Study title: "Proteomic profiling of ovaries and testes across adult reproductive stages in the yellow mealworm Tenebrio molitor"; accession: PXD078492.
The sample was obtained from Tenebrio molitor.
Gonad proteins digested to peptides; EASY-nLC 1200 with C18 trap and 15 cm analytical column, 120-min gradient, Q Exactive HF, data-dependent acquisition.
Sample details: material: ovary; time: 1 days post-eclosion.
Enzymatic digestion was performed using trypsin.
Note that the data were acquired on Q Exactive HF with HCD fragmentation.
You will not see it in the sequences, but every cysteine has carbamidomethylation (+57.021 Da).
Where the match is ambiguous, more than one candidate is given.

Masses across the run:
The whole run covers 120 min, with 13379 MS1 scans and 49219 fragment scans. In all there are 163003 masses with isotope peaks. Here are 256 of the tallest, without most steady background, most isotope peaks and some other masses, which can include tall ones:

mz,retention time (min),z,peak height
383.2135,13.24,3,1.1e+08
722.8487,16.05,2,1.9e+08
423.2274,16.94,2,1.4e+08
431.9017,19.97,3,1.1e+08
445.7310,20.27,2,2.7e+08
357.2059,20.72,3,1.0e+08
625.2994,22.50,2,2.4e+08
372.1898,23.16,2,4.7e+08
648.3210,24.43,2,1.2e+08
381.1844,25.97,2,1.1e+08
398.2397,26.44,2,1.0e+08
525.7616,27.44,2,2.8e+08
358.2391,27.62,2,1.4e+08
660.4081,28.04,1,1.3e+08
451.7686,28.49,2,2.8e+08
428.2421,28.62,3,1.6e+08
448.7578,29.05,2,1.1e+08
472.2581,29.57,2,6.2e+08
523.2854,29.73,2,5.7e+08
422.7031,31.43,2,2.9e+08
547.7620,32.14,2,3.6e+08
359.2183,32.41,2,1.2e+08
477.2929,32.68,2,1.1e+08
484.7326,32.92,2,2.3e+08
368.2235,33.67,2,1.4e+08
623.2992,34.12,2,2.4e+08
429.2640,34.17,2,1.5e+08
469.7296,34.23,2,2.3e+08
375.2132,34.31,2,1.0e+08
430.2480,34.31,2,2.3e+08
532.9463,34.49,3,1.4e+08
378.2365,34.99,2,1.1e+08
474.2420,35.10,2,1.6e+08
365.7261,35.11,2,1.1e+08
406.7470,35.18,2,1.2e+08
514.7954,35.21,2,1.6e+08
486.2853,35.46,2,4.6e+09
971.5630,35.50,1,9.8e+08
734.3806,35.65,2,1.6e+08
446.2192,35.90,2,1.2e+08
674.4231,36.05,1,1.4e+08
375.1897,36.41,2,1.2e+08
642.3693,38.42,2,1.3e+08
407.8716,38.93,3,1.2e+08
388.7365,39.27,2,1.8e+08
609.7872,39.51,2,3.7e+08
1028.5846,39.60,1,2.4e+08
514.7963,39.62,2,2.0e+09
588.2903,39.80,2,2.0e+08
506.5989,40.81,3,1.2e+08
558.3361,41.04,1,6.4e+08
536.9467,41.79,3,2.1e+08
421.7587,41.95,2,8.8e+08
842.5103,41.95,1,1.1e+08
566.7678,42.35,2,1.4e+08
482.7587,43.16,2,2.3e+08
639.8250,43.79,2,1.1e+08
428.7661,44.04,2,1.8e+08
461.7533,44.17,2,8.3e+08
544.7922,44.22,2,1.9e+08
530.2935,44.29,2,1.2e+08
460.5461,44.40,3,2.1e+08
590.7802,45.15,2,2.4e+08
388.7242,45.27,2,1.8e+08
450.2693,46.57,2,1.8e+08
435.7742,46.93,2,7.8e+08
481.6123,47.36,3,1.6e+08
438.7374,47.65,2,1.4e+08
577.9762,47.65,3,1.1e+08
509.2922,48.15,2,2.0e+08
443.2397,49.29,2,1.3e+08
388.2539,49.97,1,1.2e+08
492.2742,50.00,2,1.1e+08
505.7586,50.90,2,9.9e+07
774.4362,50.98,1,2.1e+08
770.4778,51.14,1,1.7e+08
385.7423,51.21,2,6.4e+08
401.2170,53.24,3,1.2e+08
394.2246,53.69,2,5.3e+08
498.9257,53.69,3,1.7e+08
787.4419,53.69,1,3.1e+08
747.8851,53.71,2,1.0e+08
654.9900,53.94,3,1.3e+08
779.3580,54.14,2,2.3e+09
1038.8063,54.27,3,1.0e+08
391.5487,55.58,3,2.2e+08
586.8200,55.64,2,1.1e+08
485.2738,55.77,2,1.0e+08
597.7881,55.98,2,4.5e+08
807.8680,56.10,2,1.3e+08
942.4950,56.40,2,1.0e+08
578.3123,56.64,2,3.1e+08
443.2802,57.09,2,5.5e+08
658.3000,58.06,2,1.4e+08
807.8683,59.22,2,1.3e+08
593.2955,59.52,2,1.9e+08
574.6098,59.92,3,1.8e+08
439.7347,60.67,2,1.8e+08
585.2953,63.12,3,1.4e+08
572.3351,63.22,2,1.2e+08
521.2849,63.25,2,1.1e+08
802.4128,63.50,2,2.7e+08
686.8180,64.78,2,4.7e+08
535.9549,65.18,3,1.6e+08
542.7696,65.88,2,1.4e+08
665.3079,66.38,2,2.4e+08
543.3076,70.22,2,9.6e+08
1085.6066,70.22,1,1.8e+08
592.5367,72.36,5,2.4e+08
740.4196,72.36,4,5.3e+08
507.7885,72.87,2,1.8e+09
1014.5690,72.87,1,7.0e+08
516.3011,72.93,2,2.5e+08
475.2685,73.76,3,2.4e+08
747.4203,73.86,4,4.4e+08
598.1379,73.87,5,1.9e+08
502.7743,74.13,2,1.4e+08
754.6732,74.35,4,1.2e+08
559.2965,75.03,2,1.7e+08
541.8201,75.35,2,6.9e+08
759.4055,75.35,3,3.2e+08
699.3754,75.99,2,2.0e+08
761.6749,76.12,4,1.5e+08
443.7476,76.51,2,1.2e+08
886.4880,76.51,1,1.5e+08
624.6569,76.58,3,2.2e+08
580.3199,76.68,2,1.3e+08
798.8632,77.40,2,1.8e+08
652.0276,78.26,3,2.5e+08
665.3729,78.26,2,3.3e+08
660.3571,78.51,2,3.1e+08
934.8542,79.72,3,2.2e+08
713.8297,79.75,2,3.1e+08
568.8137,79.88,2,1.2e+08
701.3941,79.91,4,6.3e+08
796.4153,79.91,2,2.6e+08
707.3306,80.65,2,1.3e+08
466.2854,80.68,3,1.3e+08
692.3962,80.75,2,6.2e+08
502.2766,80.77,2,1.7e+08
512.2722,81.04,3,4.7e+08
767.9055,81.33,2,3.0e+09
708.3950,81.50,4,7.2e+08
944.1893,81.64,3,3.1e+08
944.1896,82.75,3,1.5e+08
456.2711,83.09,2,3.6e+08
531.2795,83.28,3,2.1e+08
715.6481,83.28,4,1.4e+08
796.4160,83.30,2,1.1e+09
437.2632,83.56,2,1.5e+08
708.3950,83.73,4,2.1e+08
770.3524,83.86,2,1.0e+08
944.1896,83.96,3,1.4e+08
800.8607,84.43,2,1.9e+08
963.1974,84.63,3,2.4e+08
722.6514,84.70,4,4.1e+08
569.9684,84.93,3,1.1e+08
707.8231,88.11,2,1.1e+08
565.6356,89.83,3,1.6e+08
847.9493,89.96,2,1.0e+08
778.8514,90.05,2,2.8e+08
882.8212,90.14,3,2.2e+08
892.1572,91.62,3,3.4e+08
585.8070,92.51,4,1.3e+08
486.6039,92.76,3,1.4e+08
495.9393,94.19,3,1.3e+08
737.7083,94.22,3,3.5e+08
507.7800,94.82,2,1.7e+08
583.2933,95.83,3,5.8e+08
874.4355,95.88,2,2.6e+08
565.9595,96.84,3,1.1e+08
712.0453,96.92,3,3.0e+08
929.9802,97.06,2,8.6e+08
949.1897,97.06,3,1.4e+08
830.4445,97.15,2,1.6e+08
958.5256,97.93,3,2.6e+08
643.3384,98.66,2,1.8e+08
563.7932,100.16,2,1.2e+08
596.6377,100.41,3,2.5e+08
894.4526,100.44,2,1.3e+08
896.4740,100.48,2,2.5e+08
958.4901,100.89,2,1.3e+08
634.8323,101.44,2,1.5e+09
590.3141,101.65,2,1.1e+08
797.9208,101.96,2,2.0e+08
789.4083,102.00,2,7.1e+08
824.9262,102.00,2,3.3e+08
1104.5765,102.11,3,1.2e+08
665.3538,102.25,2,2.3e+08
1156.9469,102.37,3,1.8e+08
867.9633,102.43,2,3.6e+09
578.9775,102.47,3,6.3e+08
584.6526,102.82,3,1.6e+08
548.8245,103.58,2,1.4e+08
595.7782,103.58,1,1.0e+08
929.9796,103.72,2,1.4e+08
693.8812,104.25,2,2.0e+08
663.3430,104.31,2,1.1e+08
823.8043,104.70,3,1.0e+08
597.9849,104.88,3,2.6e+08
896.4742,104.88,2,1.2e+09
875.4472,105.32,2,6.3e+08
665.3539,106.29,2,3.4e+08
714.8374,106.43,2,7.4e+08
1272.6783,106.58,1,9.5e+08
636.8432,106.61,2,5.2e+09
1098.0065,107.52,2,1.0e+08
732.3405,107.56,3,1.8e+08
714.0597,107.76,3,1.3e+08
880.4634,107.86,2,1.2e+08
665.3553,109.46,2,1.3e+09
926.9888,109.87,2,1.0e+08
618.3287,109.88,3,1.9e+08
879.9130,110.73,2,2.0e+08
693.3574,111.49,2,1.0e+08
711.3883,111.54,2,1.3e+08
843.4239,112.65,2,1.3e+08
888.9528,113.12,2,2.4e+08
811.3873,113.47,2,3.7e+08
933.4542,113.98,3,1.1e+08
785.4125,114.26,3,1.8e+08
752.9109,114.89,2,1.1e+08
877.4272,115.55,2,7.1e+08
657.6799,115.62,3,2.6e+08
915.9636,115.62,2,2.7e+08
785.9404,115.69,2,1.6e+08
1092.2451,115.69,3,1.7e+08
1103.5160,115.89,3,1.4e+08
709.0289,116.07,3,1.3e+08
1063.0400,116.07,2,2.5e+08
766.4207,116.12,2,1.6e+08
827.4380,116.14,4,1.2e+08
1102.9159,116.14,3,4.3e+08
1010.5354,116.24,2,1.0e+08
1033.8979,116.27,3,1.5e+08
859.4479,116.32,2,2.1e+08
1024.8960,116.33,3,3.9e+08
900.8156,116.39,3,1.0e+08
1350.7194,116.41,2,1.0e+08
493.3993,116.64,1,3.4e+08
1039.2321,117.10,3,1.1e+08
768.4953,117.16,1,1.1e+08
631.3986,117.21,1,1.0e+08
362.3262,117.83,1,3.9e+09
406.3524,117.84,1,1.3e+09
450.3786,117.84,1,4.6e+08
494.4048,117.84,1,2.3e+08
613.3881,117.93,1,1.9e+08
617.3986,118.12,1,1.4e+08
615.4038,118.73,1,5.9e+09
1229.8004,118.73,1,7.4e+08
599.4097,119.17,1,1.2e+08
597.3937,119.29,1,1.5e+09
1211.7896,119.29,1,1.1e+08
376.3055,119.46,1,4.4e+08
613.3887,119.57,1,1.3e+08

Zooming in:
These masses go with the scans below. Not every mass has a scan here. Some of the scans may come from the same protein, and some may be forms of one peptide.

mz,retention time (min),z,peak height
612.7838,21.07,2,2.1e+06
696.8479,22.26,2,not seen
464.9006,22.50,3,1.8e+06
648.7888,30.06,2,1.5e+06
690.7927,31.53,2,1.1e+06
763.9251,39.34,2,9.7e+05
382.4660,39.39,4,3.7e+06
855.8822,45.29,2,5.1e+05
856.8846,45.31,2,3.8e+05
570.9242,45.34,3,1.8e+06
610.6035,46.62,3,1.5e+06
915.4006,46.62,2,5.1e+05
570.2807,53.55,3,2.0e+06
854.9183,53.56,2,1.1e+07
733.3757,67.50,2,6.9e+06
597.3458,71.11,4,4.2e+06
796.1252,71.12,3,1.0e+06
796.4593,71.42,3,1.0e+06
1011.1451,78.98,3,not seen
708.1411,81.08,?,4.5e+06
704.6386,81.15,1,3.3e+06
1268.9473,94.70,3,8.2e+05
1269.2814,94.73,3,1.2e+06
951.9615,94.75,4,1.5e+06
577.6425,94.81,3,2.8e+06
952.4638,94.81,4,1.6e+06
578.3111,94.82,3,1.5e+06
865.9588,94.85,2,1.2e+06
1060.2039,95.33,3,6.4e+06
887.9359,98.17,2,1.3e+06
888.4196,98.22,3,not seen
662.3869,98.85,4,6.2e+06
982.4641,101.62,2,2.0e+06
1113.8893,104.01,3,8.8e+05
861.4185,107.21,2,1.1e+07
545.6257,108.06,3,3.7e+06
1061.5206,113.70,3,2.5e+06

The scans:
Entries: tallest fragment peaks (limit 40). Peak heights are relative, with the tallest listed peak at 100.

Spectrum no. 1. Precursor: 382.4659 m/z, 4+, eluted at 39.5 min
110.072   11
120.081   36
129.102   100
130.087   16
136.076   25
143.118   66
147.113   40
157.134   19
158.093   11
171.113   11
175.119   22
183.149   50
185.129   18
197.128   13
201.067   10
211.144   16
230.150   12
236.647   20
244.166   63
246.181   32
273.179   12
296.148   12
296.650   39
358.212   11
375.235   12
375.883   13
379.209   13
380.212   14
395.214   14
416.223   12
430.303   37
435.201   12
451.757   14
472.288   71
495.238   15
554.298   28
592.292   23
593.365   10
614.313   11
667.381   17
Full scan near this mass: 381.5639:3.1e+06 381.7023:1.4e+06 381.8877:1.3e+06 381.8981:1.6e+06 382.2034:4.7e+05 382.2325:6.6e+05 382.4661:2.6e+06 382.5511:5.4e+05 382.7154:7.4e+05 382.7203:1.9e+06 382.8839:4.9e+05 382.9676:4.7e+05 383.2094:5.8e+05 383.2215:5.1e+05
Peak assignments: 175.119 = y1; 375.235 = y3; 472.288 = y4; 236.647 = y4 2+; 158.093 = y1-NH3; 358.212 = y3-NH3; 110.072 = Imm-H; 136.076 = Imm-Y
Call: NQYHGLITKPLSR
Certainty: 90%
Not ruled out: none

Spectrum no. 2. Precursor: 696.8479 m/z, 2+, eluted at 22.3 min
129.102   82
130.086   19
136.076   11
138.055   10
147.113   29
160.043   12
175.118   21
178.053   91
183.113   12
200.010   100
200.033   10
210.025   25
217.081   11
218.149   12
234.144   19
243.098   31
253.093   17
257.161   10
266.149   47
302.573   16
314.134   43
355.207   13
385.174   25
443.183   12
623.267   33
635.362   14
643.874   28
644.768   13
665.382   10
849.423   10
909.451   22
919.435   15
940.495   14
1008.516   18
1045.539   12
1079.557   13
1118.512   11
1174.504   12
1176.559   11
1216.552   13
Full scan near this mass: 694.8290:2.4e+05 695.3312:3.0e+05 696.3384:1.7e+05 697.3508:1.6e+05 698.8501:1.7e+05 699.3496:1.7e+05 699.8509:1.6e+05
Peak assignments: 147.113 = y1; 665.382 = y5; 909.451 = y7; 1008.516 = y8; 1079.557 = y9; 243.098 = b2; 314.134 = b3; 385.174 = b4; 1118.512 = b10; 129.102 = y1-H2O; 130.086 = y1-NH3; 257.161 = y2-H2O
Call: [Acetyl]-AEAAVEDRPHQK
Certainty: 99%
Not ruled out: none

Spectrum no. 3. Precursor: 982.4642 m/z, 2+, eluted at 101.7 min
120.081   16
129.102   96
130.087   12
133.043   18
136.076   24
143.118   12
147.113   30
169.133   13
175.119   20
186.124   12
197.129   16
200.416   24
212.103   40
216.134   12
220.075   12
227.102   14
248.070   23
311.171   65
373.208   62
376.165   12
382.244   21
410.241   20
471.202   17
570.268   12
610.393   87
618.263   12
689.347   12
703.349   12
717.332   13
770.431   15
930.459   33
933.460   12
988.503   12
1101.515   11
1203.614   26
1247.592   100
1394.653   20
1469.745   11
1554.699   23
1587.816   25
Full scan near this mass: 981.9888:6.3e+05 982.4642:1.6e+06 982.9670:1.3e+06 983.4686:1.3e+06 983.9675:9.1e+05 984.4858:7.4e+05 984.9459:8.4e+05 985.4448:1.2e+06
Peak assignments: 147.113 = y1; 610.393 = y6; 770.431 = y7; 1247.592 = y11; 1394.653 = y12; 1554.699 = y13; 197.129 = b2; 311.171 = b3; 410.241 = b4; 570.268 = b5; 717.332 = b6; 129.102 = y1-H2O; 130.087 = y1-NH3; 169.133 = a2; 382.244 = a4; 689.347 = a6; 212.103 = int PN; 471.202 = int PNVC; 120.081 = Imm-F; 133.043 = Imm-C(cam); 136.076 = Imm-Y
Call: VPNVCFPGCYCPPGLVK
Certainty: 98%
Not ruled out: none

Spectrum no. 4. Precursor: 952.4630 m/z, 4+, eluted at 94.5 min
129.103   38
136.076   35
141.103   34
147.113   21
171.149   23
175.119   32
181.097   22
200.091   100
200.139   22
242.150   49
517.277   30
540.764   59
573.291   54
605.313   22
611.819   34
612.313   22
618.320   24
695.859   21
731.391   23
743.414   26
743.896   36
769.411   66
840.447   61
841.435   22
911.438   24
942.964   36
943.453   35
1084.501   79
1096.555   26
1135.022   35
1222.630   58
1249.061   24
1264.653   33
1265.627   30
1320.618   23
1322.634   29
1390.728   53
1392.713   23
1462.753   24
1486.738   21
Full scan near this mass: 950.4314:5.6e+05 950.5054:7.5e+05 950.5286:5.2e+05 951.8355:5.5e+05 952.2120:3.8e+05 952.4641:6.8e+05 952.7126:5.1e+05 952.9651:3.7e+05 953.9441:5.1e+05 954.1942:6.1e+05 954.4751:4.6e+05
Peak assignments: 175.119 = y1; 1320.618 = y12; 1084.501 = y19 2+; 1135.022 = y20 2+; 1249.061 = y22 2+; 242.150 = b2; 1096.555 = b10
Call: LQIGDQQGQQLVDLTPQQNQHDGFGPSQQTQQSR as its M+2 isotope
Certainty: 60%
Not ruled out: none

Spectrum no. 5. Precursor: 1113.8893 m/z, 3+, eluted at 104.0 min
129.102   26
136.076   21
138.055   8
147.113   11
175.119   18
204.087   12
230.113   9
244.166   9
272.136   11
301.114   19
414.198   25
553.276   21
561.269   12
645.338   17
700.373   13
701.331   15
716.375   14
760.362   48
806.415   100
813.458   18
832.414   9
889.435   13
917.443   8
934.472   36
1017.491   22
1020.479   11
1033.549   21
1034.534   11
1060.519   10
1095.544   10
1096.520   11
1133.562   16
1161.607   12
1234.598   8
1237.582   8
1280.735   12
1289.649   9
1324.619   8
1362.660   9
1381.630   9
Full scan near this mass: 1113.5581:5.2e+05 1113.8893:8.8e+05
Peak assignments: 175.119 = y1; 553.276 = y4; 806.415 = y7; 934.472 = y8; 1033.549 = y9; 1161.607 = y10; 1289.649 = y11; 272.136 = b2; 645.338 = b5; 760.362 = b6; 1020.479 = b8; 1133.562 = b9; 1234.598 = b10; 1362.660 = b11; 917.443 = y8-NH3; 230.113 = int TQ; 136.076 = Imm-Y
Call: RDPLYDPYLTQQTQDLTQQVQPGVNTYR as its M+2 isotope
Certainty: 98%
Not ruled out: none

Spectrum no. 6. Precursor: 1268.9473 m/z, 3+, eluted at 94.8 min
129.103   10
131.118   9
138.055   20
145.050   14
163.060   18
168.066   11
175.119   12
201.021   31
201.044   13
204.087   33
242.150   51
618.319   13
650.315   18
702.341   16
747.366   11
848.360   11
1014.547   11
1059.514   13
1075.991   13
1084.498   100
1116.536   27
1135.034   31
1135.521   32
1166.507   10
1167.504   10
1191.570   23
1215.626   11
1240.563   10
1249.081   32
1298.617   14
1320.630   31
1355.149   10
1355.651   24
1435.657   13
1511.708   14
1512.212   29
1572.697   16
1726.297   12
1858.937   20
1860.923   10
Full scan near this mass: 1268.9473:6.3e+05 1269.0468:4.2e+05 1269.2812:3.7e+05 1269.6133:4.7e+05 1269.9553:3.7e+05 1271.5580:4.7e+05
Peak assignments: 175.119 = y1; 747.366 = y6; 1059.514 = y9; 1116.536 = y10; 1320.630 = y12; 1435.657 = y13; 1572.697 = y14; 1084.498 = y19 2+; 1135.034 = y20 2+; 1191.570 = y21 2+; 1249.081 = y22 2+; 1298.617 = y23 2+; 1355.149 = y24 2+; 1511.708 = y27 2+; 242.150 = b2; 1075.991 = y19-NH3 2+; 1240.563 = y22-NH3 2+; 1355.651 = y24 2+ isotope; 1512.212 = y27 2+ isotope
Call: LQIGDQQGQQLVDLTPQQNQHDGFGPSQQTQQSR
Certainty: 90%
Not ruled out: none

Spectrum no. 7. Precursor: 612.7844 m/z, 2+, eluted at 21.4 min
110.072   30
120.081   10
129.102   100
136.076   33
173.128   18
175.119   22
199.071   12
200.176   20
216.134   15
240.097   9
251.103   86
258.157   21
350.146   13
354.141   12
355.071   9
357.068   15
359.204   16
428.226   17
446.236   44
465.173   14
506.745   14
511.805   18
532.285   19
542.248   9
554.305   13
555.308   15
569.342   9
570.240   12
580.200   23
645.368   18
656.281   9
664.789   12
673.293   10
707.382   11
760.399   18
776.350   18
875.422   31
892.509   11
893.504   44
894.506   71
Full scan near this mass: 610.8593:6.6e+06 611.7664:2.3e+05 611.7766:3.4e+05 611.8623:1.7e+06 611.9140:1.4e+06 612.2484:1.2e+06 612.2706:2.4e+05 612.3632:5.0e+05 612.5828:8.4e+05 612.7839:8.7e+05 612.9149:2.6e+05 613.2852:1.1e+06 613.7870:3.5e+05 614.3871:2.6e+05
Peak assignments: 175.119 = y1; 532.285 = y4; 645.368 = y5; 760.399 = y6; 875.422 = y7; 506.745 = y8 2+; 350.146 = b3; 465.173 = b4; 580.200 = b5; 354.141 = int THD; 110.072 = Imm-H
Call: [Gln->pyro-Glu]-QTHDDLTQQR
Certainty: 99%
Not ruled out: none

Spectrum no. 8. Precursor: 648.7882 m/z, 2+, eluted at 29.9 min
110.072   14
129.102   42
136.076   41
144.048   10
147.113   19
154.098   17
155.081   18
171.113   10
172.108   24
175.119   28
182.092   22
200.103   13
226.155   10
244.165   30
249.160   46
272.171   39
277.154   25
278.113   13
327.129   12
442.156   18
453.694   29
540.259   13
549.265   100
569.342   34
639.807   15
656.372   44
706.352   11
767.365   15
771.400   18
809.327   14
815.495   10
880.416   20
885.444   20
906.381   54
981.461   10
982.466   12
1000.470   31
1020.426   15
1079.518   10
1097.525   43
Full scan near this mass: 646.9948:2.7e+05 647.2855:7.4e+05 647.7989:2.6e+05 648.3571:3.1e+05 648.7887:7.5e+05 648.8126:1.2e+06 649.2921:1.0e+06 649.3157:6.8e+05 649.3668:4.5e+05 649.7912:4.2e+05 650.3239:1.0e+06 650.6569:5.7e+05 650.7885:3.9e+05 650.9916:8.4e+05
Peak assignments: 147.113 = y1; 244.165 = y2; 809.327 = y7; 906.381 = y8; 453.694 = y8 2+; 1020.426 = y9; 277.154 = b2; 129.102 = y1-H2O; 226.155 = y2-H2O; 249.160 = a2; 136.076 = Imm-Y
Call: IYNPCGTSCPK
Certainty: 99%
Not ruled out: none

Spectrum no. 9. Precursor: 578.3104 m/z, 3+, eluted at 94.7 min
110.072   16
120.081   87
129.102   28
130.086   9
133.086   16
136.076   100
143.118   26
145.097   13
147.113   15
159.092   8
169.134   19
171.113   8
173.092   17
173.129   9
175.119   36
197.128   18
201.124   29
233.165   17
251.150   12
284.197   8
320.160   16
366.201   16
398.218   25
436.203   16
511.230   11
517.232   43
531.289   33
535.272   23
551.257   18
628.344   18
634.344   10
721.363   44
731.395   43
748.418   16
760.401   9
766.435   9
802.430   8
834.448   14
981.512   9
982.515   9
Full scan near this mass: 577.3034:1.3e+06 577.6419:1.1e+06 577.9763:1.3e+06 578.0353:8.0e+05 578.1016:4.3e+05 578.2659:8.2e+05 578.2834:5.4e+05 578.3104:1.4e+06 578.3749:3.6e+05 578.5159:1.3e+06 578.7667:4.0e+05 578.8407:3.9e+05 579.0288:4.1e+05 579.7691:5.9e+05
Peak assignments: 147.113 = y1; 436.203 = y4; 535.272 = y5; 634.344 = y6; 731.395 = y7; 366.201 = y7 2+; 802.430 = y8; 251.150 = b2; 398.218 = b3; 129.102 = y1-H2O; 130.086 = y1-NH3; 748.418 = b7-H2O; 982.515 = b9-H2O; 169.134 = int PV-CO; 197.128 = int PV; 110.072 = Imm-H; 120.081 = Imm-F; 136.076 = Imm-Y
Call: IHFPLASYAPVVSSDK as its M+2 isotope
Certainty: 99%
Not ruled out: none

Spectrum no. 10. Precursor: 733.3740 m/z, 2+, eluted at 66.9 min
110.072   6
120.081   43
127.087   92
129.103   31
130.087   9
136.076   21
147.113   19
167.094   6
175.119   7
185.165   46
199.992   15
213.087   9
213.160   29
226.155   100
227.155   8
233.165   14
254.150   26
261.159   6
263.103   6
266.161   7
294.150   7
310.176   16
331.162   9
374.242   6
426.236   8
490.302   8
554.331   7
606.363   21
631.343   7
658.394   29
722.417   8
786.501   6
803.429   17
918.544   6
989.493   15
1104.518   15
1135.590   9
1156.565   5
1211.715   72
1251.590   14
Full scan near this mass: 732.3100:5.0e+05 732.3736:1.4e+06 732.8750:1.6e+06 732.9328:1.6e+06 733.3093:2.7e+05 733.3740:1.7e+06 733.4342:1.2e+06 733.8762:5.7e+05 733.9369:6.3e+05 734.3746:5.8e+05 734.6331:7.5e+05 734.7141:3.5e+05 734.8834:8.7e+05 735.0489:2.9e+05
Peak assignments: 147.113 = y1; 310.176 = y2; 1135.590 = y9; 331.162 = b3; 1156.565 = b10; 129.103 = y1-H2O; 130.087 = y1-NH3; 136.076 = Imm-Y
Call: KSDPCNLILDYK
Certainty: 90%
Not ruled out: none

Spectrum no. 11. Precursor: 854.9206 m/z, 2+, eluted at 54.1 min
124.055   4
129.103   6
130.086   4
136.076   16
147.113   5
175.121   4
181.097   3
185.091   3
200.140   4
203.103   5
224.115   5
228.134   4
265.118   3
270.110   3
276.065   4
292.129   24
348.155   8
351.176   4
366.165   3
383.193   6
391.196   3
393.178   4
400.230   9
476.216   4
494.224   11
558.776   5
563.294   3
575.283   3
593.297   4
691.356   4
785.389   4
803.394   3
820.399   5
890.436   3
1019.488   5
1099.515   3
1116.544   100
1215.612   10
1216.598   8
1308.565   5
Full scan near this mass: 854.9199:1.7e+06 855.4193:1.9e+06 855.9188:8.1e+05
Peak assignments: 175.121 = y1; 400.230 = y3; 563.294 = y4; 691.356 = y5; 820.399 = y6; 1019.488 = y8; 1116.544 = y9; 558.776 = y9 2+; 1215.612 = y10; 203.103 = b2; 366.165 = b3; 494.224 = b4; 593.297 = b5; 1099.515 = y9-NH3; 185.091 = b2-H2O; 348.155 = b3-H2O; 476.216 = b4-H2O; 575.283 = b5-H2O; 200.140 = int QV-CO; 228.134 = int QV; 265.118 = int TY; 292.129 = int YQ; 391.196 = int YQV; 393.178 = int TYQ; 136.076 = Imm-Y
Call: TTYQVPAQEQYPQR
Certainty: 99%
Not ruled out: none

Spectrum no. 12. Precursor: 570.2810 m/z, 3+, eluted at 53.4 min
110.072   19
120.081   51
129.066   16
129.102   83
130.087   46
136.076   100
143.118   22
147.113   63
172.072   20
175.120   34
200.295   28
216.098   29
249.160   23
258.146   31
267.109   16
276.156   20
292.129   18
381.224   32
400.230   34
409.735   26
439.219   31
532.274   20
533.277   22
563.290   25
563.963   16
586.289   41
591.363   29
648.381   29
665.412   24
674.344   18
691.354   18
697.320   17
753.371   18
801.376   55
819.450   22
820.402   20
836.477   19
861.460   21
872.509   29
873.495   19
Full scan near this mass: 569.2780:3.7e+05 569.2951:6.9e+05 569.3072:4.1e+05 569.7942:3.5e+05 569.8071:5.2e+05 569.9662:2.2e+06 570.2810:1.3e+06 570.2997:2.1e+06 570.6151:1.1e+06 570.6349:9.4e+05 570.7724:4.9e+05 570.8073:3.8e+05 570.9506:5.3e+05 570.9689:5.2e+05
Same neutral mass as scan 11, at another charge. Recurring here: scan 11's y1, y3, y4, y5 and y6.
Peak assignments: 175.120 = y1; 400.230 = y3; 563.290 = y4; 691.354 = y5; 820.402 = y6; 136.076 = Imm-Y
Call: TTYQVPAQEQYPQR
Certainty: 90%
Not ruled out: none
Likely co-fragmented peptide: QIRPIGNGASQFYEK (3+), giving 147.113 = y1; 276.156 = y2; 439.219 = y3; 586.289 = y4; 665.412 = b6; 801.376 = y6; 836.477 = b8

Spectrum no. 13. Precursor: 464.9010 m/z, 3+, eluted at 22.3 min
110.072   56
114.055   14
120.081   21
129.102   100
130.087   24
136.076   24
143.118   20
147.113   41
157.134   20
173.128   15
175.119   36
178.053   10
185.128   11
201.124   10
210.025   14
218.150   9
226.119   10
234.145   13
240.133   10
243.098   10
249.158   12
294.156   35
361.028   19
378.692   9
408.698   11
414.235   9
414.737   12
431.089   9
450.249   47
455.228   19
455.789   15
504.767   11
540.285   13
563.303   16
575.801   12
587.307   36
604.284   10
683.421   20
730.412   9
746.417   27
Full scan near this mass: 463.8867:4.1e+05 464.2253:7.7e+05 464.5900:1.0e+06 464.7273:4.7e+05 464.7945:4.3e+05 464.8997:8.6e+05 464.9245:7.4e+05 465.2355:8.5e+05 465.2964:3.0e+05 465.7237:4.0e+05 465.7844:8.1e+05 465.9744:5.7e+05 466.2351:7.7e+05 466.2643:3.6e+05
Peak assignments: 147.113 = y1; 455.228 = y7 2+; 504.767 = y8 2+; 540.285 = y9 2+; 575.801 = y10 2+; 114.055 = b1; 243.098 = b2; 129.102 = y1-H2O; 130.087 = y1-NH3; 110.072 = Imm-H
Call: [Acetyl]-AEAAVEDRPHQK
Certainty: 99%
Not ruled out: none

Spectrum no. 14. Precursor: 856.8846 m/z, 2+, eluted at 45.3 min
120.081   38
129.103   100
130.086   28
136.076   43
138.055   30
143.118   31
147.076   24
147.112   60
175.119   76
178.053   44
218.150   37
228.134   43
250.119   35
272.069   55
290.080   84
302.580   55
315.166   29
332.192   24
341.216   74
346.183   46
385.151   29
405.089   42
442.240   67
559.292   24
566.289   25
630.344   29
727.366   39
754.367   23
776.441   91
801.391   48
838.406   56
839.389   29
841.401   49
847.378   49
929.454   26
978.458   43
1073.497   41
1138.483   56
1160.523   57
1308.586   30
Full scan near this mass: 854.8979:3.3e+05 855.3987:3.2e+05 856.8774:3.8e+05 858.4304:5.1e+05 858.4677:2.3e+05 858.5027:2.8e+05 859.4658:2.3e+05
Peak assignments: 147.112 = y1; 218.150 = y2; 332.192 = y3; 566.289 = y5; 754.367 = y7; 841.401 = y8; 978.458 = y9; 1138.483 = y10; 1308.586 = y12; 290.080 = b2; 129.103 = y1-H2O; 130.086 = y1-NH3; 315.166 = y3-NH3; 272.069 = b2-H2O; 385.151 = b3-H2O; 847.378 = prec-NH3 2+; 120.081 = Imm-F
Call: ECIGICHSSTSFNAK as its M+2 isotope
Certainty: 99%
Not ruled out: none

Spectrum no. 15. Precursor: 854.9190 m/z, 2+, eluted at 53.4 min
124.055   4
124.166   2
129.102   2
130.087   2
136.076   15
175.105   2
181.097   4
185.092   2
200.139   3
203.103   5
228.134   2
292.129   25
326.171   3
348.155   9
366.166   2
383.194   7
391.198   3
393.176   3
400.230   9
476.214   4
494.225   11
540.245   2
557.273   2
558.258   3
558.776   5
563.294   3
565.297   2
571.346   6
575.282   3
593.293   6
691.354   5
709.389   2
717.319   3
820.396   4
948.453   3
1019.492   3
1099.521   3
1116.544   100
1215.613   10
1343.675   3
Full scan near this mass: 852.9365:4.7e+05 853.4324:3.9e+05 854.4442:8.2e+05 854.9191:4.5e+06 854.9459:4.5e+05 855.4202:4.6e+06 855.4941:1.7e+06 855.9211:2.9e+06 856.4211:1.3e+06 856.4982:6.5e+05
The same neutral mass as scan 12, in a different charge state and at about the same time. Shared peaks include that scan's y3, y4, y5 and y6.
Peak assignments: 400.230 = y3; 563.294 = y4; 691.354 = y5; 820.396 = y6; 948.453 = y7; 1019.492 = y8; 1116.544 = y9; 558.776 = y9 2+; 1215.613 = y10; 1343.675 = y11; 203.103 = b2; 366.166 = b3; 494.225 = b4; 593.293 = b5; 1099.521 = y9-NH3; 185.092 = b2-H2O; 348.155 = b3-H2O; 476.214 = b4-H2O; 575.282 = b5-H2O; 565.297 = a5; 200.139 = int QV-CO; 228.134 = int QV; 292.129 = int YQ; 391.198 = int YQV; 393.176 = int TYQ; 717.319 = int PAQEQY; 136.076 = Imm-Y
Call: TTYQVPAQEQYPQR
Certainty: 99%
Not ruled out: none

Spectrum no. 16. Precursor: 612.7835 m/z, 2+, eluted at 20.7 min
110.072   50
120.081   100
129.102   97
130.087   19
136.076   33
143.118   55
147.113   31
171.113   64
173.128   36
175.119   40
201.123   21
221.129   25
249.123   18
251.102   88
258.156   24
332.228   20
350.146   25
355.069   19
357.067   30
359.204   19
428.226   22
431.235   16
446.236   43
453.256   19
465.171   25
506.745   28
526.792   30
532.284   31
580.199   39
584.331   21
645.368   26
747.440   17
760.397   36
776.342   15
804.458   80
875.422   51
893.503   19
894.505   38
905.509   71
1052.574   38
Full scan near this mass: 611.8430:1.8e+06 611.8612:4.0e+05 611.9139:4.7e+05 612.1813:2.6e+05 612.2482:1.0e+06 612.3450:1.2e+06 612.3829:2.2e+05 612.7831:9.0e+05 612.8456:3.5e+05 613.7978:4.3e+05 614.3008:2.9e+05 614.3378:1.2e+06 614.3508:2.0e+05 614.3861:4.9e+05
The same precursor as scan 7. Shared peaks include scan 7's b4, b5, y1, y4, y5, y6, y7 and y8 2+.
Peak assignments: 175.119 = y1; 431.235 = y3; 532.284 = y4; 645.368 = y5; 760.397 = y6; 875.422 = y7; 506.745 = y8 2+; 350.146 = b3; 465.171 = b4; 580.199 = b5; 110.072 = Imm-H
Call: [Gln->pyro-Glu]-QTHDDLTQQR
Certainty: 99%
Not ruled out: none

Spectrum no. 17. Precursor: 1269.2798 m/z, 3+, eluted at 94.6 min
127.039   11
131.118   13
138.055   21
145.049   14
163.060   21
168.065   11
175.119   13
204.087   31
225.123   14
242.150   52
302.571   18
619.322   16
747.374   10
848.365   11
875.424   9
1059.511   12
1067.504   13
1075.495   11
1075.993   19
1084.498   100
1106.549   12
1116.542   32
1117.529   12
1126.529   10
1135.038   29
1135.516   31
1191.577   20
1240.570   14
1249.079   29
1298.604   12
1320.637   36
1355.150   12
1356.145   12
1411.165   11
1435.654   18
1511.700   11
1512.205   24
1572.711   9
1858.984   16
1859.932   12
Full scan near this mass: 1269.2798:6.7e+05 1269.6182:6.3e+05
Peak assignments: 175.119 = y1; 619.322 = y5; 747.374 = y6; 875.424 = y7; 1059.511 = y9; 1116.542 = y10; 1320.637 = y12; 1435.654 = y13; 1572.711 = y14; 1084.498 = y19 2+; 1135.038 = y20 2+; 1191.577 = y21 2+; 1249.079 = y22 2+; 1298.604 = y23 2+; 1355.150 = y24 2+; 1511.700 = y27 2+; 242.150 = b2; 1075.495 = y19-H2O 2+; 1075.993 = y19-NH3 2+; 1126.529 = y20-NH3 2+; 1240.570 = y22-NH3 2+; 225.123 = b2-NH3; 1512.205 = y27 2+ isotope
Call: LQIGDQQGQQLVDLTPQQNQHDGFGPSQQTQQSR as its M+1 isotope
Certainty: 70%
Not ruled out: LQIGDQQGQQ[Deamidated]LVDLTPQQNQHDGFGPSQQTQQSR [10%]; LQIGDQQGQ[Deamidated]QLVDLTPQQNQHDGFGPSQQTQQSR [10%]
Deamidation and a 13C precursor both add about 1 Da.

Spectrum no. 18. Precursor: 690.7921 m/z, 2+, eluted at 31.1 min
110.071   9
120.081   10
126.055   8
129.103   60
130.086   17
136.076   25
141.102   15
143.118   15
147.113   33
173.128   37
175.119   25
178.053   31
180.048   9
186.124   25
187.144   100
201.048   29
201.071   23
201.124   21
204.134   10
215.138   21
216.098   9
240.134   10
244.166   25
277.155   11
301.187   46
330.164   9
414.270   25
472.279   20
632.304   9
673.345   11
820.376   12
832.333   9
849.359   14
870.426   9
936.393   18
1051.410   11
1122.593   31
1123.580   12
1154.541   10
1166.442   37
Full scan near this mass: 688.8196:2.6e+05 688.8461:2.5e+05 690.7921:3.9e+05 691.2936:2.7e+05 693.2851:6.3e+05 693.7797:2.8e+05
Peak assignments: 147.113 = y1; 472.279 = y4; 632.304 = y5; 849.359 = y7; 936.393 = y8; 1051.410 = y9; 1166.442 = y10; 215.138 = b2; 330.164 = b3; 129.103 = y1-H2O; 130.086 = y1-NH3; 832.333 = y7-NH3; 187.144 = a2
Call: TIDDSGCCPEVK
Certainty: 99%
Not ruled out: none

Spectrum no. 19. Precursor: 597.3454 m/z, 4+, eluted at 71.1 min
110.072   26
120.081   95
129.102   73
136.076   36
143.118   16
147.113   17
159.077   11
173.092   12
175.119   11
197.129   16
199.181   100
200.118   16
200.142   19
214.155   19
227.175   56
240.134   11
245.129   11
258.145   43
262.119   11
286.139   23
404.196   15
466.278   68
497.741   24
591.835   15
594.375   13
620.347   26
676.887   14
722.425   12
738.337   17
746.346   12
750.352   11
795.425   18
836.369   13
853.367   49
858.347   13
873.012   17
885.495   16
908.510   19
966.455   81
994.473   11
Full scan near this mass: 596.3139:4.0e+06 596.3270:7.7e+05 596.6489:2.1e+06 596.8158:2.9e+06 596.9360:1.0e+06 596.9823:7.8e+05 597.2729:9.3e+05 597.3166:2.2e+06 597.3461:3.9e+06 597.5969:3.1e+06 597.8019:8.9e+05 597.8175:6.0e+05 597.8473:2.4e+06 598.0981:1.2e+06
Peak assignments: 175.119 = y1; 466.278 = y4; 594.375 = y5; 722.425 = y6; 885.495 = y7; 591.835 = y10 2+; 620.347 = y11 2+; 676.887 = y12 2+; 873.012 = y16 2+; 214.155 = a2; 240.134 = int LGS-H2O; 258.145 = int LGS; 136.076 = Imm-Y
Call: QLGSQKPPVVLGPSIYQKPPPR
Certainty: 90%
Not ruled out: none

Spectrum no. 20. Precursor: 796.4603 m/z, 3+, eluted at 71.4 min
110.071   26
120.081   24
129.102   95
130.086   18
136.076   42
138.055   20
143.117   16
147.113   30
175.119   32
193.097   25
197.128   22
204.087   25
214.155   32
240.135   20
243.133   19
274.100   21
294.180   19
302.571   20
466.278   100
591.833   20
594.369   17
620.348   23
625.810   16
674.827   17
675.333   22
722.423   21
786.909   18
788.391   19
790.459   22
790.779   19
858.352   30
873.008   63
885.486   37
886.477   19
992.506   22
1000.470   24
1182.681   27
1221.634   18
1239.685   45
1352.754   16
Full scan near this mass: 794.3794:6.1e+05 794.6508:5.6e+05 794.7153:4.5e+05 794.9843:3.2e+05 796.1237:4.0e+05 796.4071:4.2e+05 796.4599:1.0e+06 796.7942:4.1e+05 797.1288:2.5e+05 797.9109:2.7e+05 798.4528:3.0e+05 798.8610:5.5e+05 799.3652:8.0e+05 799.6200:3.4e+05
Peak assignments: 175.119 = y1; 466.278 = y4; 594.369 = y5; 722.423 = y6; 885.486 = y7; 1182.681 = y10; 591.833 = y10 2+; 1239.685 = y11; 620.348 = y11 2+; 1352.754 = y12; 873.008 = y16 2+; 214.155 = a2; 790.459 = prec-NH3 3+; 197.128 = int PV; 294.180 = int PPV; 136.076 = Imm-Y
Call: QLGSQKPPVVLGPSIYQKPPPR as its M+1 isotope
Certainty: 90%
Not ruled out: none

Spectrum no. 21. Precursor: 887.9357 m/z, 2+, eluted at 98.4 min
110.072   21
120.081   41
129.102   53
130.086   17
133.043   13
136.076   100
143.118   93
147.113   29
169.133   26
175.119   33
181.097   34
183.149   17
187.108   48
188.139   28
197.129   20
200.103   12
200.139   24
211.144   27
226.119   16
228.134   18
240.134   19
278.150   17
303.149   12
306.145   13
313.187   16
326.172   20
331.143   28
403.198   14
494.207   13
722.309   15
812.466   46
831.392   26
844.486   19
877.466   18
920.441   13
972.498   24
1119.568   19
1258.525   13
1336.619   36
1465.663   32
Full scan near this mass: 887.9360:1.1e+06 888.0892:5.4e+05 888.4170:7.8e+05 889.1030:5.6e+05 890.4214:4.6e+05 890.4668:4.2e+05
Peak assignments: 175.119 = y1; 812.466 = y7; 972.498 = y8; 1119.568 = y9; 1336.619 = y11; 1465.663 = y12; 831.392 = y14 2+; 211.144 = b2; 183.149 = a2; 326.172 = int PVE; 120.081 = Imm-F; 133.043 = Imm-C(cam)
Call: IPVEGCFCPEGQLLR
Certainty: 99%
Not ruled out: none

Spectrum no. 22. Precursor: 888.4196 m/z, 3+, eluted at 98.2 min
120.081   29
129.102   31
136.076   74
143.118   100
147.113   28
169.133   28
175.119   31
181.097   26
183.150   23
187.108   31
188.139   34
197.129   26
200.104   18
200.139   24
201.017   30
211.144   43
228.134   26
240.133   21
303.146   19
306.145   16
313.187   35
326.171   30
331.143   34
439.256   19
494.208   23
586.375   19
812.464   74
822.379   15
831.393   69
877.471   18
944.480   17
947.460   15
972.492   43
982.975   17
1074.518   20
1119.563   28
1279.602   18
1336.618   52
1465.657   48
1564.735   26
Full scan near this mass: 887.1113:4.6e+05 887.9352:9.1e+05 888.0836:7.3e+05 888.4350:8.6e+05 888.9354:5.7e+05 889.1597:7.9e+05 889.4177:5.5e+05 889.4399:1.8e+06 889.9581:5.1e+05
Peak assignments: 175.119 = y1; 586.375 = y5; 812.464 = y7; 972.492 = y8; 1119.563 = y9; 1279.602 = y10; 1336.618 = y11; 1465.657 = y12; 1564.735 = y13; 831.393 = y14 2+; 326.171 = int PVE; 439.256 = int IPVE; 120.081 = Imm-F
Call: EEKDCPKIPVEGCFCPEGQLLR as its M+2 isotope
Certainty: 90%
Not ruled out: none

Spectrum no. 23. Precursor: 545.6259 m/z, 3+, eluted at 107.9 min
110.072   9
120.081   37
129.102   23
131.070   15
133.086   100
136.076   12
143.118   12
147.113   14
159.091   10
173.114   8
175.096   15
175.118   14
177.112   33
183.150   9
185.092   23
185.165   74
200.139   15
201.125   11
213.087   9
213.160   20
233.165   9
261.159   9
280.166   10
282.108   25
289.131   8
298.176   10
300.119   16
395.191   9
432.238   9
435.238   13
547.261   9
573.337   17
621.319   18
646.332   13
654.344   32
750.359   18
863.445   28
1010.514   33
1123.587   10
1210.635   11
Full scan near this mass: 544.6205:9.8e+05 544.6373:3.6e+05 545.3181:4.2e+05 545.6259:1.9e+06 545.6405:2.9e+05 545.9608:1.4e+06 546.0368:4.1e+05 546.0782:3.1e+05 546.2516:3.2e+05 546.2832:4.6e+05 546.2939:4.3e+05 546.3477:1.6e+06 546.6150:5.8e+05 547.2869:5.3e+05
Peak assignments: 147.113 = y1; 435.238 = y3; 621.319 = y4; 750.359 = y5; 863.445 = y6; 1010.514 = y7; 1123.587 = y8; 1210.635 = y9; 654.344 = y10 2+; 213.160 = b2; 129.102 = y1-H2O; 185.165 = a2; 185.092 = int PS; 201.125 = int SL; 213.087 = int DP; 233.165 = int LF-CO; 261.159 = int LF; 280.166 = int PSL-H2O; 282.108 = int DPS-H2O; 289.131 = int CK; 298.176 = int PSL; 300.119 = int DPS; 120.081 = Imm-F; 159.091 = Imm-W
Call: VLDPSLFLEWCKK
Certainty: 99%
Not ruled out: none

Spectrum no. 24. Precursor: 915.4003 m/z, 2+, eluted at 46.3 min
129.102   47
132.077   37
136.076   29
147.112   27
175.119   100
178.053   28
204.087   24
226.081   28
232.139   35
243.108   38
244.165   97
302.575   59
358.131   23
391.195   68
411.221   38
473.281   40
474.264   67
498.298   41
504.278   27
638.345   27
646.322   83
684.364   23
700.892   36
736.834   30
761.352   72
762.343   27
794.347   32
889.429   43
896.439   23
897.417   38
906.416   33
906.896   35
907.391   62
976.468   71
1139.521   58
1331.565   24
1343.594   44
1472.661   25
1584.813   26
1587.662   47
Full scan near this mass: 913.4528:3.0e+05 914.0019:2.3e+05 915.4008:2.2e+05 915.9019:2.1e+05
Peak assignments: 175.119 = y1; 232.139 = y2; 474.264 = y4; 646.322 = y6; 761.352 = y7; 889.429 = y8; 976.468 = y9; 1139.521 = y10; 1472.661 = y13; 736.834 = y13 2+; 1587.662 = y14; 794.347 = y14 2+; 243.108 = b2; 358.131 = b3; 226.081 = b2-NH3; 906.896 = prec-NH3 2+; 136.076 = Imm-Y; 907.391 = prec-NH3 2+ isotope
Call: NQDEGFYSKDGDLEGR
Certainty: 99%
Not ruled out: none

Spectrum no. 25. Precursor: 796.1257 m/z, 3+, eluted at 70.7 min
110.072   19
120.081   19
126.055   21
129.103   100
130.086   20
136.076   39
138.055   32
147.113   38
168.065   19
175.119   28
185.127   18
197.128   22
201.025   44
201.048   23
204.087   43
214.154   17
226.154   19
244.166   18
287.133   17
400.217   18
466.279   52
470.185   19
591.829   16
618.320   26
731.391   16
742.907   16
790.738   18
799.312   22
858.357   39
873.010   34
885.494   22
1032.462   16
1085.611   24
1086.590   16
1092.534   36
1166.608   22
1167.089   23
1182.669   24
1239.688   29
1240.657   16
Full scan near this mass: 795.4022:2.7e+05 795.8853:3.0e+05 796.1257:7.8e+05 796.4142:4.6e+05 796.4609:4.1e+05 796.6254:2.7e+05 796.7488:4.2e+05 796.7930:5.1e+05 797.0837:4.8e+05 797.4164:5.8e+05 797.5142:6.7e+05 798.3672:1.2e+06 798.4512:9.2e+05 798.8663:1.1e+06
The same neutral mass as scan 19, at another charge and at about the same time. Shared peaks include that scan's y1, y4, y7 and y16 2+.
Peak assignments: 175.119 = y1; 466.279 = y4; 885.494 = y7; 1085.611 = y9; 1182.669 = y10; 1239.688 = y11; 873.010 = y16 2+; 214.154 = a2; 136.076 = Imm-Y
Call: QLGSQKPPVVLGPSIYQKPPPR
Certainty: 90%
Not ruled out: none

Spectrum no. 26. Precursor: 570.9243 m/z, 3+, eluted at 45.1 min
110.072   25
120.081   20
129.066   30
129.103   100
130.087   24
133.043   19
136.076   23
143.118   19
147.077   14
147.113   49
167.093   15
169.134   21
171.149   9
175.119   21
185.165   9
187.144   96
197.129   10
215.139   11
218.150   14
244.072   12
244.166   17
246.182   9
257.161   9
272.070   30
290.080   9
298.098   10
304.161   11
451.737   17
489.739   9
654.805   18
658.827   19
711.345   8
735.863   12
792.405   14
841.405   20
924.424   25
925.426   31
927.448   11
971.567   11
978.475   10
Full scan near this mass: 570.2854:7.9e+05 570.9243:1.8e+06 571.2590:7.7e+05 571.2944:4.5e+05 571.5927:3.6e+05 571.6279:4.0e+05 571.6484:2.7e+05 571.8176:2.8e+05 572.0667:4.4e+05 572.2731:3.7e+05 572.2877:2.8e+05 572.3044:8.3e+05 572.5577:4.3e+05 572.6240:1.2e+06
Peak assignments: 147.113 = y1; 218.150 = y2; 841.405 = y8; 978.475 = y9; 489.739 = y9 2+; 654.805 = y12 2+; 711.345 = y13 2+; 290.080 = b2; 129.103 = y1-H2O; 130.087 = y1-NH3; 272.070 = b2-H2O; 110.072 = Imm-H; 120.081 = Imm-F; 133.043 = Imm-C(cam)
Call: ECIGICHSSTSFNAK
Certainty: 90%
Not ruled out: none

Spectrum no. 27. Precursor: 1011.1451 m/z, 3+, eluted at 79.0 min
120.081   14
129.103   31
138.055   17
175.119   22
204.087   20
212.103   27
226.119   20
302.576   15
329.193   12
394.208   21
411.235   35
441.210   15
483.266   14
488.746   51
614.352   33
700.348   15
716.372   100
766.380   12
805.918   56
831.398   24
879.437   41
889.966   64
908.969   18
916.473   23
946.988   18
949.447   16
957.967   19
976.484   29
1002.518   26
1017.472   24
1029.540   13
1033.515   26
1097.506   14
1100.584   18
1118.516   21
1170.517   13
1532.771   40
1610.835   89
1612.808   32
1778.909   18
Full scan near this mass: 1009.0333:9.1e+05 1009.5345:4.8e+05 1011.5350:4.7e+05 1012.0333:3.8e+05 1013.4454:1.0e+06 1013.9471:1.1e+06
Peak assignments: 175.119 = y1; 716.372 = y6; 831.398 = y7; 1017.472 = y8; 1118.516 = y9; 949.447 = b9-H2O; 1097.506 = b10-NH3; 441.210 = int PQSQ; 120.081 = Imm-F
Call: GPVQQTQNNFPQSQTQQTWDPTQQSR as its M+2 isotope
Certainty: 60%
Not ruled out: none

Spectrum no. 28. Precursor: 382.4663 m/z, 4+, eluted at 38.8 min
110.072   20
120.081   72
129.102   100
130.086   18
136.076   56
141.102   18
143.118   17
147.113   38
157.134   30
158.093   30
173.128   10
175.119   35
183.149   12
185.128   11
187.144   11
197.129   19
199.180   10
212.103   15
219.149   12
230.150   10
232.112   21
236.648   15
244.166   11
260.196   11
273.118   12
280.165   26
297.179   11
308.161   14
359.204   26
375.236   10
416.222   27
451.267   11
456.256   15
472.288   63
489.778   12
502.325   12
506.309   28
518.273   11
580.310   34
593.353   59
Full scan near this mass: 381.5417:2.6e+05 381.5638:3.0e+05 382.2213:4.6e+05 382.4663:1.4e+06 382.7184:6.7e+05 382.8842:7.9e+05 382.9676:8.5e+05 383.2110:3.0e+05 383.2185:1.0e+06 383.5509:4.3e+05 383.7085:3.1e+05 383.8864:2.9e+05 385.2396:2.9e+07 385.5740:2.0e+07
The same precursor as scan 1. Recurring here: scan 1's y1, y3, y4 and y4 2+.
Peak assignments: 175.119 = y1; 375.236 = y3; 472.288 = y4; 236.648 = y4 2+; 158.093 = y1-NH3; 110.072 = Imm-H; 136.076 = Imm-Y
Call: NQYHGLITKPLSR
Certainty: 90%
Not ruled out: none

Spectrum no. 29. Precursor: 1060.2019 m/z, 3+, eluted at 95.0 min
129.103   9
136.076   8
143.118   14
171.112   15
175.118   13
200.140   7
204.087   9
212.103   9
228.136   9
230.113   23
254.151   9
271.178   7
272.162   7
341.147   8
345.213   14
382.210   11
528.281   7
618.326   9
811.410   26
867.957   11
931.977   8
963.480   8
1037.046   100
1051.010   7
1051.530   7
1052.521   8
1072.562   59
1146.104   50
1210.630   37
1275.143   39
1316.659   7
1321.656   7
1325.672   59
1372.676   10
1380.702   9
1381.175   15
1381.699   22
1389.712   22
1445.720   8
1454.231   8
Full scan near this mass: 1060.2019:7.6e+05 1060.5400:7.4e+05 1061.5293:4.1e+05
Peak assignments: 175.118 = y1; 1321.656 = y11; 811.410 = y14 2+; 867.957 = y15 2+; 931.977 = y16 2+; 1037.046 = y18 2+; 1072.562 = y19 2+; 1146.104 = y20 2+; 1210.630 = y21 2+; 1275.143 = y22 2+; 1325.672 = y23 2+; 1389.712 = y24 2+; 171.112 = b2; 272.162 = b3; 528.281 = b5; 1316.659 = y23-H2O 2+; 1380.702 = y24-H2O 2+; 1381.175 = y24-NH3 2+; 254.151 = b3-H2O; 382.210 = b4-H2O; 143.118 = a2; 212.103 = int TQ-H2O; 230.113 = int TQ; 136.076 = Imm-Y
Call: GLTQQTEEFAPLQIGSRPQQQIQSSSYR as its M+1 isotope
Certainty: 99%
Not ruled out: none

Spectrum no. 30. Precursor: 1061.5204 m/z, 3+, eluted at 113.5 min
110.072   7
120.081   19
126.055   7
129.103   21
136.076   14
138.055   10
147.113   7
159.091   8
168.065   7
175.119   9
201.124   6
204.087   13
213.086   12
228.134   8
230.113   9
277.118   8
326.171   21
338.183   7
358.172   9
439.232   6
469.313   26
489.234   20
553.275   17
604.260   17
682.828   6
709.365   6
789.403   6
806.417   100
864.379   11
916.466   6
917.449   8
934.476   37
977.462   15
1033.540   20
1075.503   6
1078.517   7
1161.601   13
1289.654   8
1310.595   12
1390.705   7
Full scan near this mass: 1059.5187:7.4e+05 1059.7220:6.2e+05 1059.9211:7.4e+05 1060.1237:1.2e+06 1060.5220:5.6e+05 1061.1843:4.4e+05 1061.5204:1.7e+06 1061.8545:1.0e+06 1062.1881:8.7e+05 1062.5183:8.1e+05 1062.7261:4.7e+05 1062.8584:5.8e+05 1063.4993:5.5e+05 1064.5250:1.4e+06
Peak assignments: 175.119 = y1; 338.183 = y2; 439.232 = y3; 553.275 = y4; 709.365 = y6; 806.417 = y7; 934.476 = y8; 1033.540 = y9; 1161.601 = y10; 1289.654 = y11; 1390.705 = y12; 213.086 = b2; 326.171 = b3; 489.234 = b4; 604.260 = b5; 864.379 = b7; 977.462 = b8; 1078.517 = b9; 916.466 = y8-H2O; 917.449 = y8-NH3; 228.134 = int QV; 230.113 = int TQ; 358.172 = int TQQ; 136.076 = Imm-Y
Call: DPLYDPYLTQQTQDLTQQVQPGVNTYR as its M+1 isotope
Certainty: 95%
Not ruled out: none

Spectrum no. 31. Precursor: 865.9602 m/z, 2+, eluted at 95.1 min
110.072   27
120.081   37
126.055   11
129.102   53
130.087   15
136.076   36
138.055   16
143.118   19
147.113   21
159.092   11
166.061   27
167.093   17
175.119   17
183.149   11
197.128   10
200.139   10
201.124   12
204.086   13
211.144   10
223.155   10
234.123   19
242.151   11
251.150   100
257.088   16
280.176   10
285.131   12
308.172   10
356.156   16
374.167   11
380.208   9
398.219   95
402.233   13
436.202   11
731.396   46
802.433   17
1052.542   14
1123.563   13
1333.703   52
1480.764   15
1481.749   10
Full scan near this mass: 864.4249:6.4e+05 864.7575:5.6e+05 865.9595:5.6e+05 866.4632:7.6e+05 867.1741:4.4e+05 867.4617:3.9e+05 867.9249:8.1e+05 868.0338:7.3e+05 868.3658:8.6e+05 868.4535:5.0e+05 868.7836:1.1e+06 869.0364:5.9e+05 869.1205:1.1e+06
Peak assignments: 147.113 = y1; 436.202 = y4; 731.396 = y7; 802.433 = y8; 1052.542 = y10; 1123.563 = y11; 1333.703 = y13; 1480.764 = y14; 251.150 = b2; 398.219 = b3; 129.102 = y1-H2O; 130.087 = y1-NH3; 380.208 = b3-H2O; 223.155 = a2; 183.149 = int PL-CO; 197.128 = int PV; 211.144 = int PL; 110.072 = Imm-H; 120.081 = Imm-F; 136.076 = Imm-Y
Call: IHFPLASYAPVVSSDK
Certainty: 99%
Not ruled out: none

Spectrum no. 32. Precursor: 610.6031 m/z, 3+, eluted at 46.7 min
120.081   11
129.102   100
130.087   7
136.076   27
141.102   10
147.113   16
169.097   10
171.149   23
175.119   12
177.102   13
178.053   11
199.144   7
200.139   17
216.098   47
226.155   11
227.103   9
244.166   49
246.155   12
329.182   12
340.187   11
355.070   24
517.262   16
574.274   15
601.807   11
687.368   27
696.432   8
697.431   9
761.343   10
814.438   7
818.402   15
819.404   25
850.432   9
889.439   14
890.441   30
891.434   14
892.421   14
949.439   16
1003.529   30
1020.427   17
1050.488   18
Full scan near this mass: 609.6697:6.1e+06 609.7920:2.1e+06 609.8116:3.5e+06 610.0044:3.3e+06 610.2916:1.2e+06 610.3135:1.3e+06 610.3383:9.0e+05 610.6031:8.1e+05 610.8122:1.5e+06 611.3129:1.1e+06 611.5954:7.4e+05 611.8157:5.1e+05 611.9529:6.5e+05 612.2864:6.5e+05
The same neutral mass as scan 24, at another charge and at about the same time. Shared peaks include that scan's y1, y7 and y8.
Peak assignments: 175.119 = y1; 761.343 = y7; 889.439 = y8; 120.081 = Imm-F; 136.076 = Imm-Y
Call: NQDEGFYSKDGDLEGR
Certainty: 60%
Not ruled out: none

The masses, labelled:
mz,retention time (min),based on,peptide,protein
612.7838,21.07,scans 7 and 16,[Gln->pyro-Glu]-QTHDDLTQQR,F-box domain-containing protein (A0A8J6HHY2)
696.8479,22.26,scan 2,[Acetyl]-AEAAVEDRPHQK,RING-type E3 ubiquitin transferase (A0A8J6HP86)
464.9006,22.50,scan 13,[Acetyl]-AEAAVEDRPHQK,RING-type E3 ubiquitin transferase (A0A8J6HP86)
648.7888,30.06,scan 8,IYNPCGTSCPK,Hemocytin (A0A8J6HI03)
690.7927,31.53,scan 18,TIDDSGCCPEVK,Hemocytin (A0A8J6HI03)
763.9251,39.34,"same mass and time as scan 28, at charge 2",NQYHGLITKPLSR,F-box domain-containing protein (A0A8J6HHY2)
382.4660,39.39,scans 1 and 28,NQYHGLITKPLSR,F-box domain-containing protein (A0A8J6HHY2)
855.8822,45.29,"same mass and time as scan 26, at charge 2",ECIGICHSSTSFNAK,Hemocytin (A0A8J6HI03)
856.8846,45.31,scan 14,ECIGICHSSTSFNAK as its M+2 isotope,Hemocytin (A0A8J6HI03)
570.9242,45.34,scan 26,ECIGICHSSTSFNAK,Hemocytin (A0A8J6HI03)
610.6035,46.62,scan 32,NQDEGFYSKDGDLEGR (uncertain),"F-box domain-containing protein (A0A8J6HHY2), if the peptide is right"
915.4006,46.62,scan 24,NQDEGFYSKDGDLEGR,F-box domain-containing protein (A0A8J6HHY2)
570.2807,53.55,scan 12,TTYQVPAQEQYPQR,F-box domain-containing protein (A0A8J6HHY2)
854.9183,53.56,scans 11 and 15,TTYQVPAQEQYPQR,F-box domain-containing protein (A0A8J6HHY2)
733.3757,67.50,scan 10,KSDPCNLILDYK,Hemocytin (A0A8J6HI03)
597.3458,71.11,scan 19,QLGSQKPPVVLGPSIYQKPPPR,F-box domain-containing protein (A0A8J6HHY2)
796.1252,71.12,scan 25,QLGSQKPPVVLGPSIYQKPPPR,F-box domain-containing protein (A0A8J6HHY2)
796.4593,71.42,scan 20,QLGSQKPPVVLGPSIYQKPPPR as its M+1 isotope,F-box domain-containing protein (A0A8J6HHY2)
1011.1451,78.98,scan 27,GPVQQTQNNFPQSQTQQTWDPTQQSR as its M+2 isotope (uncertain),"F-box domain-containing protein (A0A8J6HHY2), if the peptide is right"
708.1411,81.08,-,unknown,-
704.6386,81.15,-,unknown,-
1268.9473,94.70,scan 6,LQIGDQQGQQLVDLTPQQNQHDGFGPSQQTQQSR,F-box domain-containing protein (A0A8J6HHY2)
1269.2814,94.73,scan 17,LQIGDQQGQQLVDLTPQQNQHDGFGPSQQTQQSR as its M+1 isotope (uncertain),F-box domain-containing protein (A0A8J6HHY2)
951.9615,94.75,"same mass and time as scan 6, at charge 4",LQIGDQQGQQLVDLTPQQNQHDGFGPSQQTQQSR,F-box domain-containing protein (A0A8J6HHY2)
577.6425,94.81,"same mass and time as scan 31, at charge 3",IHFPLASYAPVVSSDK,RING-type E3 ubiquitin transferase (A0A8J6HP86)
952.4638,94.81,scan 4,LQIGDQQGQQLVDLTPQQNQHDGFGPSQQTQQSR as its M+2 isotope (uncertain),"F-box domain-containing protein (A0A8J6HHY2), if the peptide is right"
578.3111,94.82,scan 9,IHFPLASYAPVVSSDK as its M+2 isotope,RING-type E3 ubiquitin transferase (A0A8J6HP86)
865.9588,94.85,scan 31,IHFPLASYAPVVSSDK,RING-type E3 ubiquitin transferase (A0A8J6HP86)
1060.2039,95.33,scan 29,GLTQQTEEFAPLQIGSRPQQQIQSSSYR as its M+1 isotope,F-box domain-containing protein (A0A8J6HHY2)
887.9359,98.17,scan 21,IPVEGCFCPEGQLLR,Hemocytin (A0A8J6HI03)
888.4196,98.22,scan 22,EEKDCPKIPVEGCFCPEGQLLR as its M+2 isotope,Hemocytin (A0A8J6HI03)
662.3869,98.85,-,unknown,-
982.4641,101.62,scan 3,VPNVCFPGCYCPPGLVK,Hemocytin (A0A8J6HI03)
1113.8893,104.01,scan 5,RDPLYDPYLTQQTQDLTQQVQPGVNTYR as its M+2 isotope,F-box domain-containing protein (A0A8J6HHY2)
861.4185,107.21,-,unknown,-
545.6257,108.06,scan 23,VLDPSLFLEWCKK,Hemocytin (A0A8J6HI03)
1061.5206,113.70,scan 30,DPLYDPYLTQQTQDLTQQVQPGVNTYR as its M+1 isotope,F-box domain-containing protein (A0A8J6HHY2)

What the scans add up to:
- Scans 1, 5, 6, 7, 11, 12, 15, 16, 17, 19, 20, 24, 25, 28, 29 and 30: 9 peptides of F-box domain-containing protein (GEV33_008839, A0A8J6HHY2). These scans cover residues 44-59, 131-152, 172-181, 300-327, 337-350, 378-390 and 475-536 of its 1315 residues. Scans 4, 27 and 32 may belong here too.
- Scans 2, 9, 13 and 31: 2 peptides of RING-type E3 ubiquitin transferase (GEV33_005237, A0A8J6HP86). These scans cover residues 2-13 and 543-558 of its 719 residues.
- Scans 3, 8, 10, 14, 18, 21, 22, 23 and 26: 8 peptides of Hemocytin (GEV33_003675, A0A8J6HI03). These scans cover residues 2902-2918, 3136-3147, 3155-3167, 3211-3221, 3230-3251, 3390-3401 and 3850-3864 of its 3925 residues.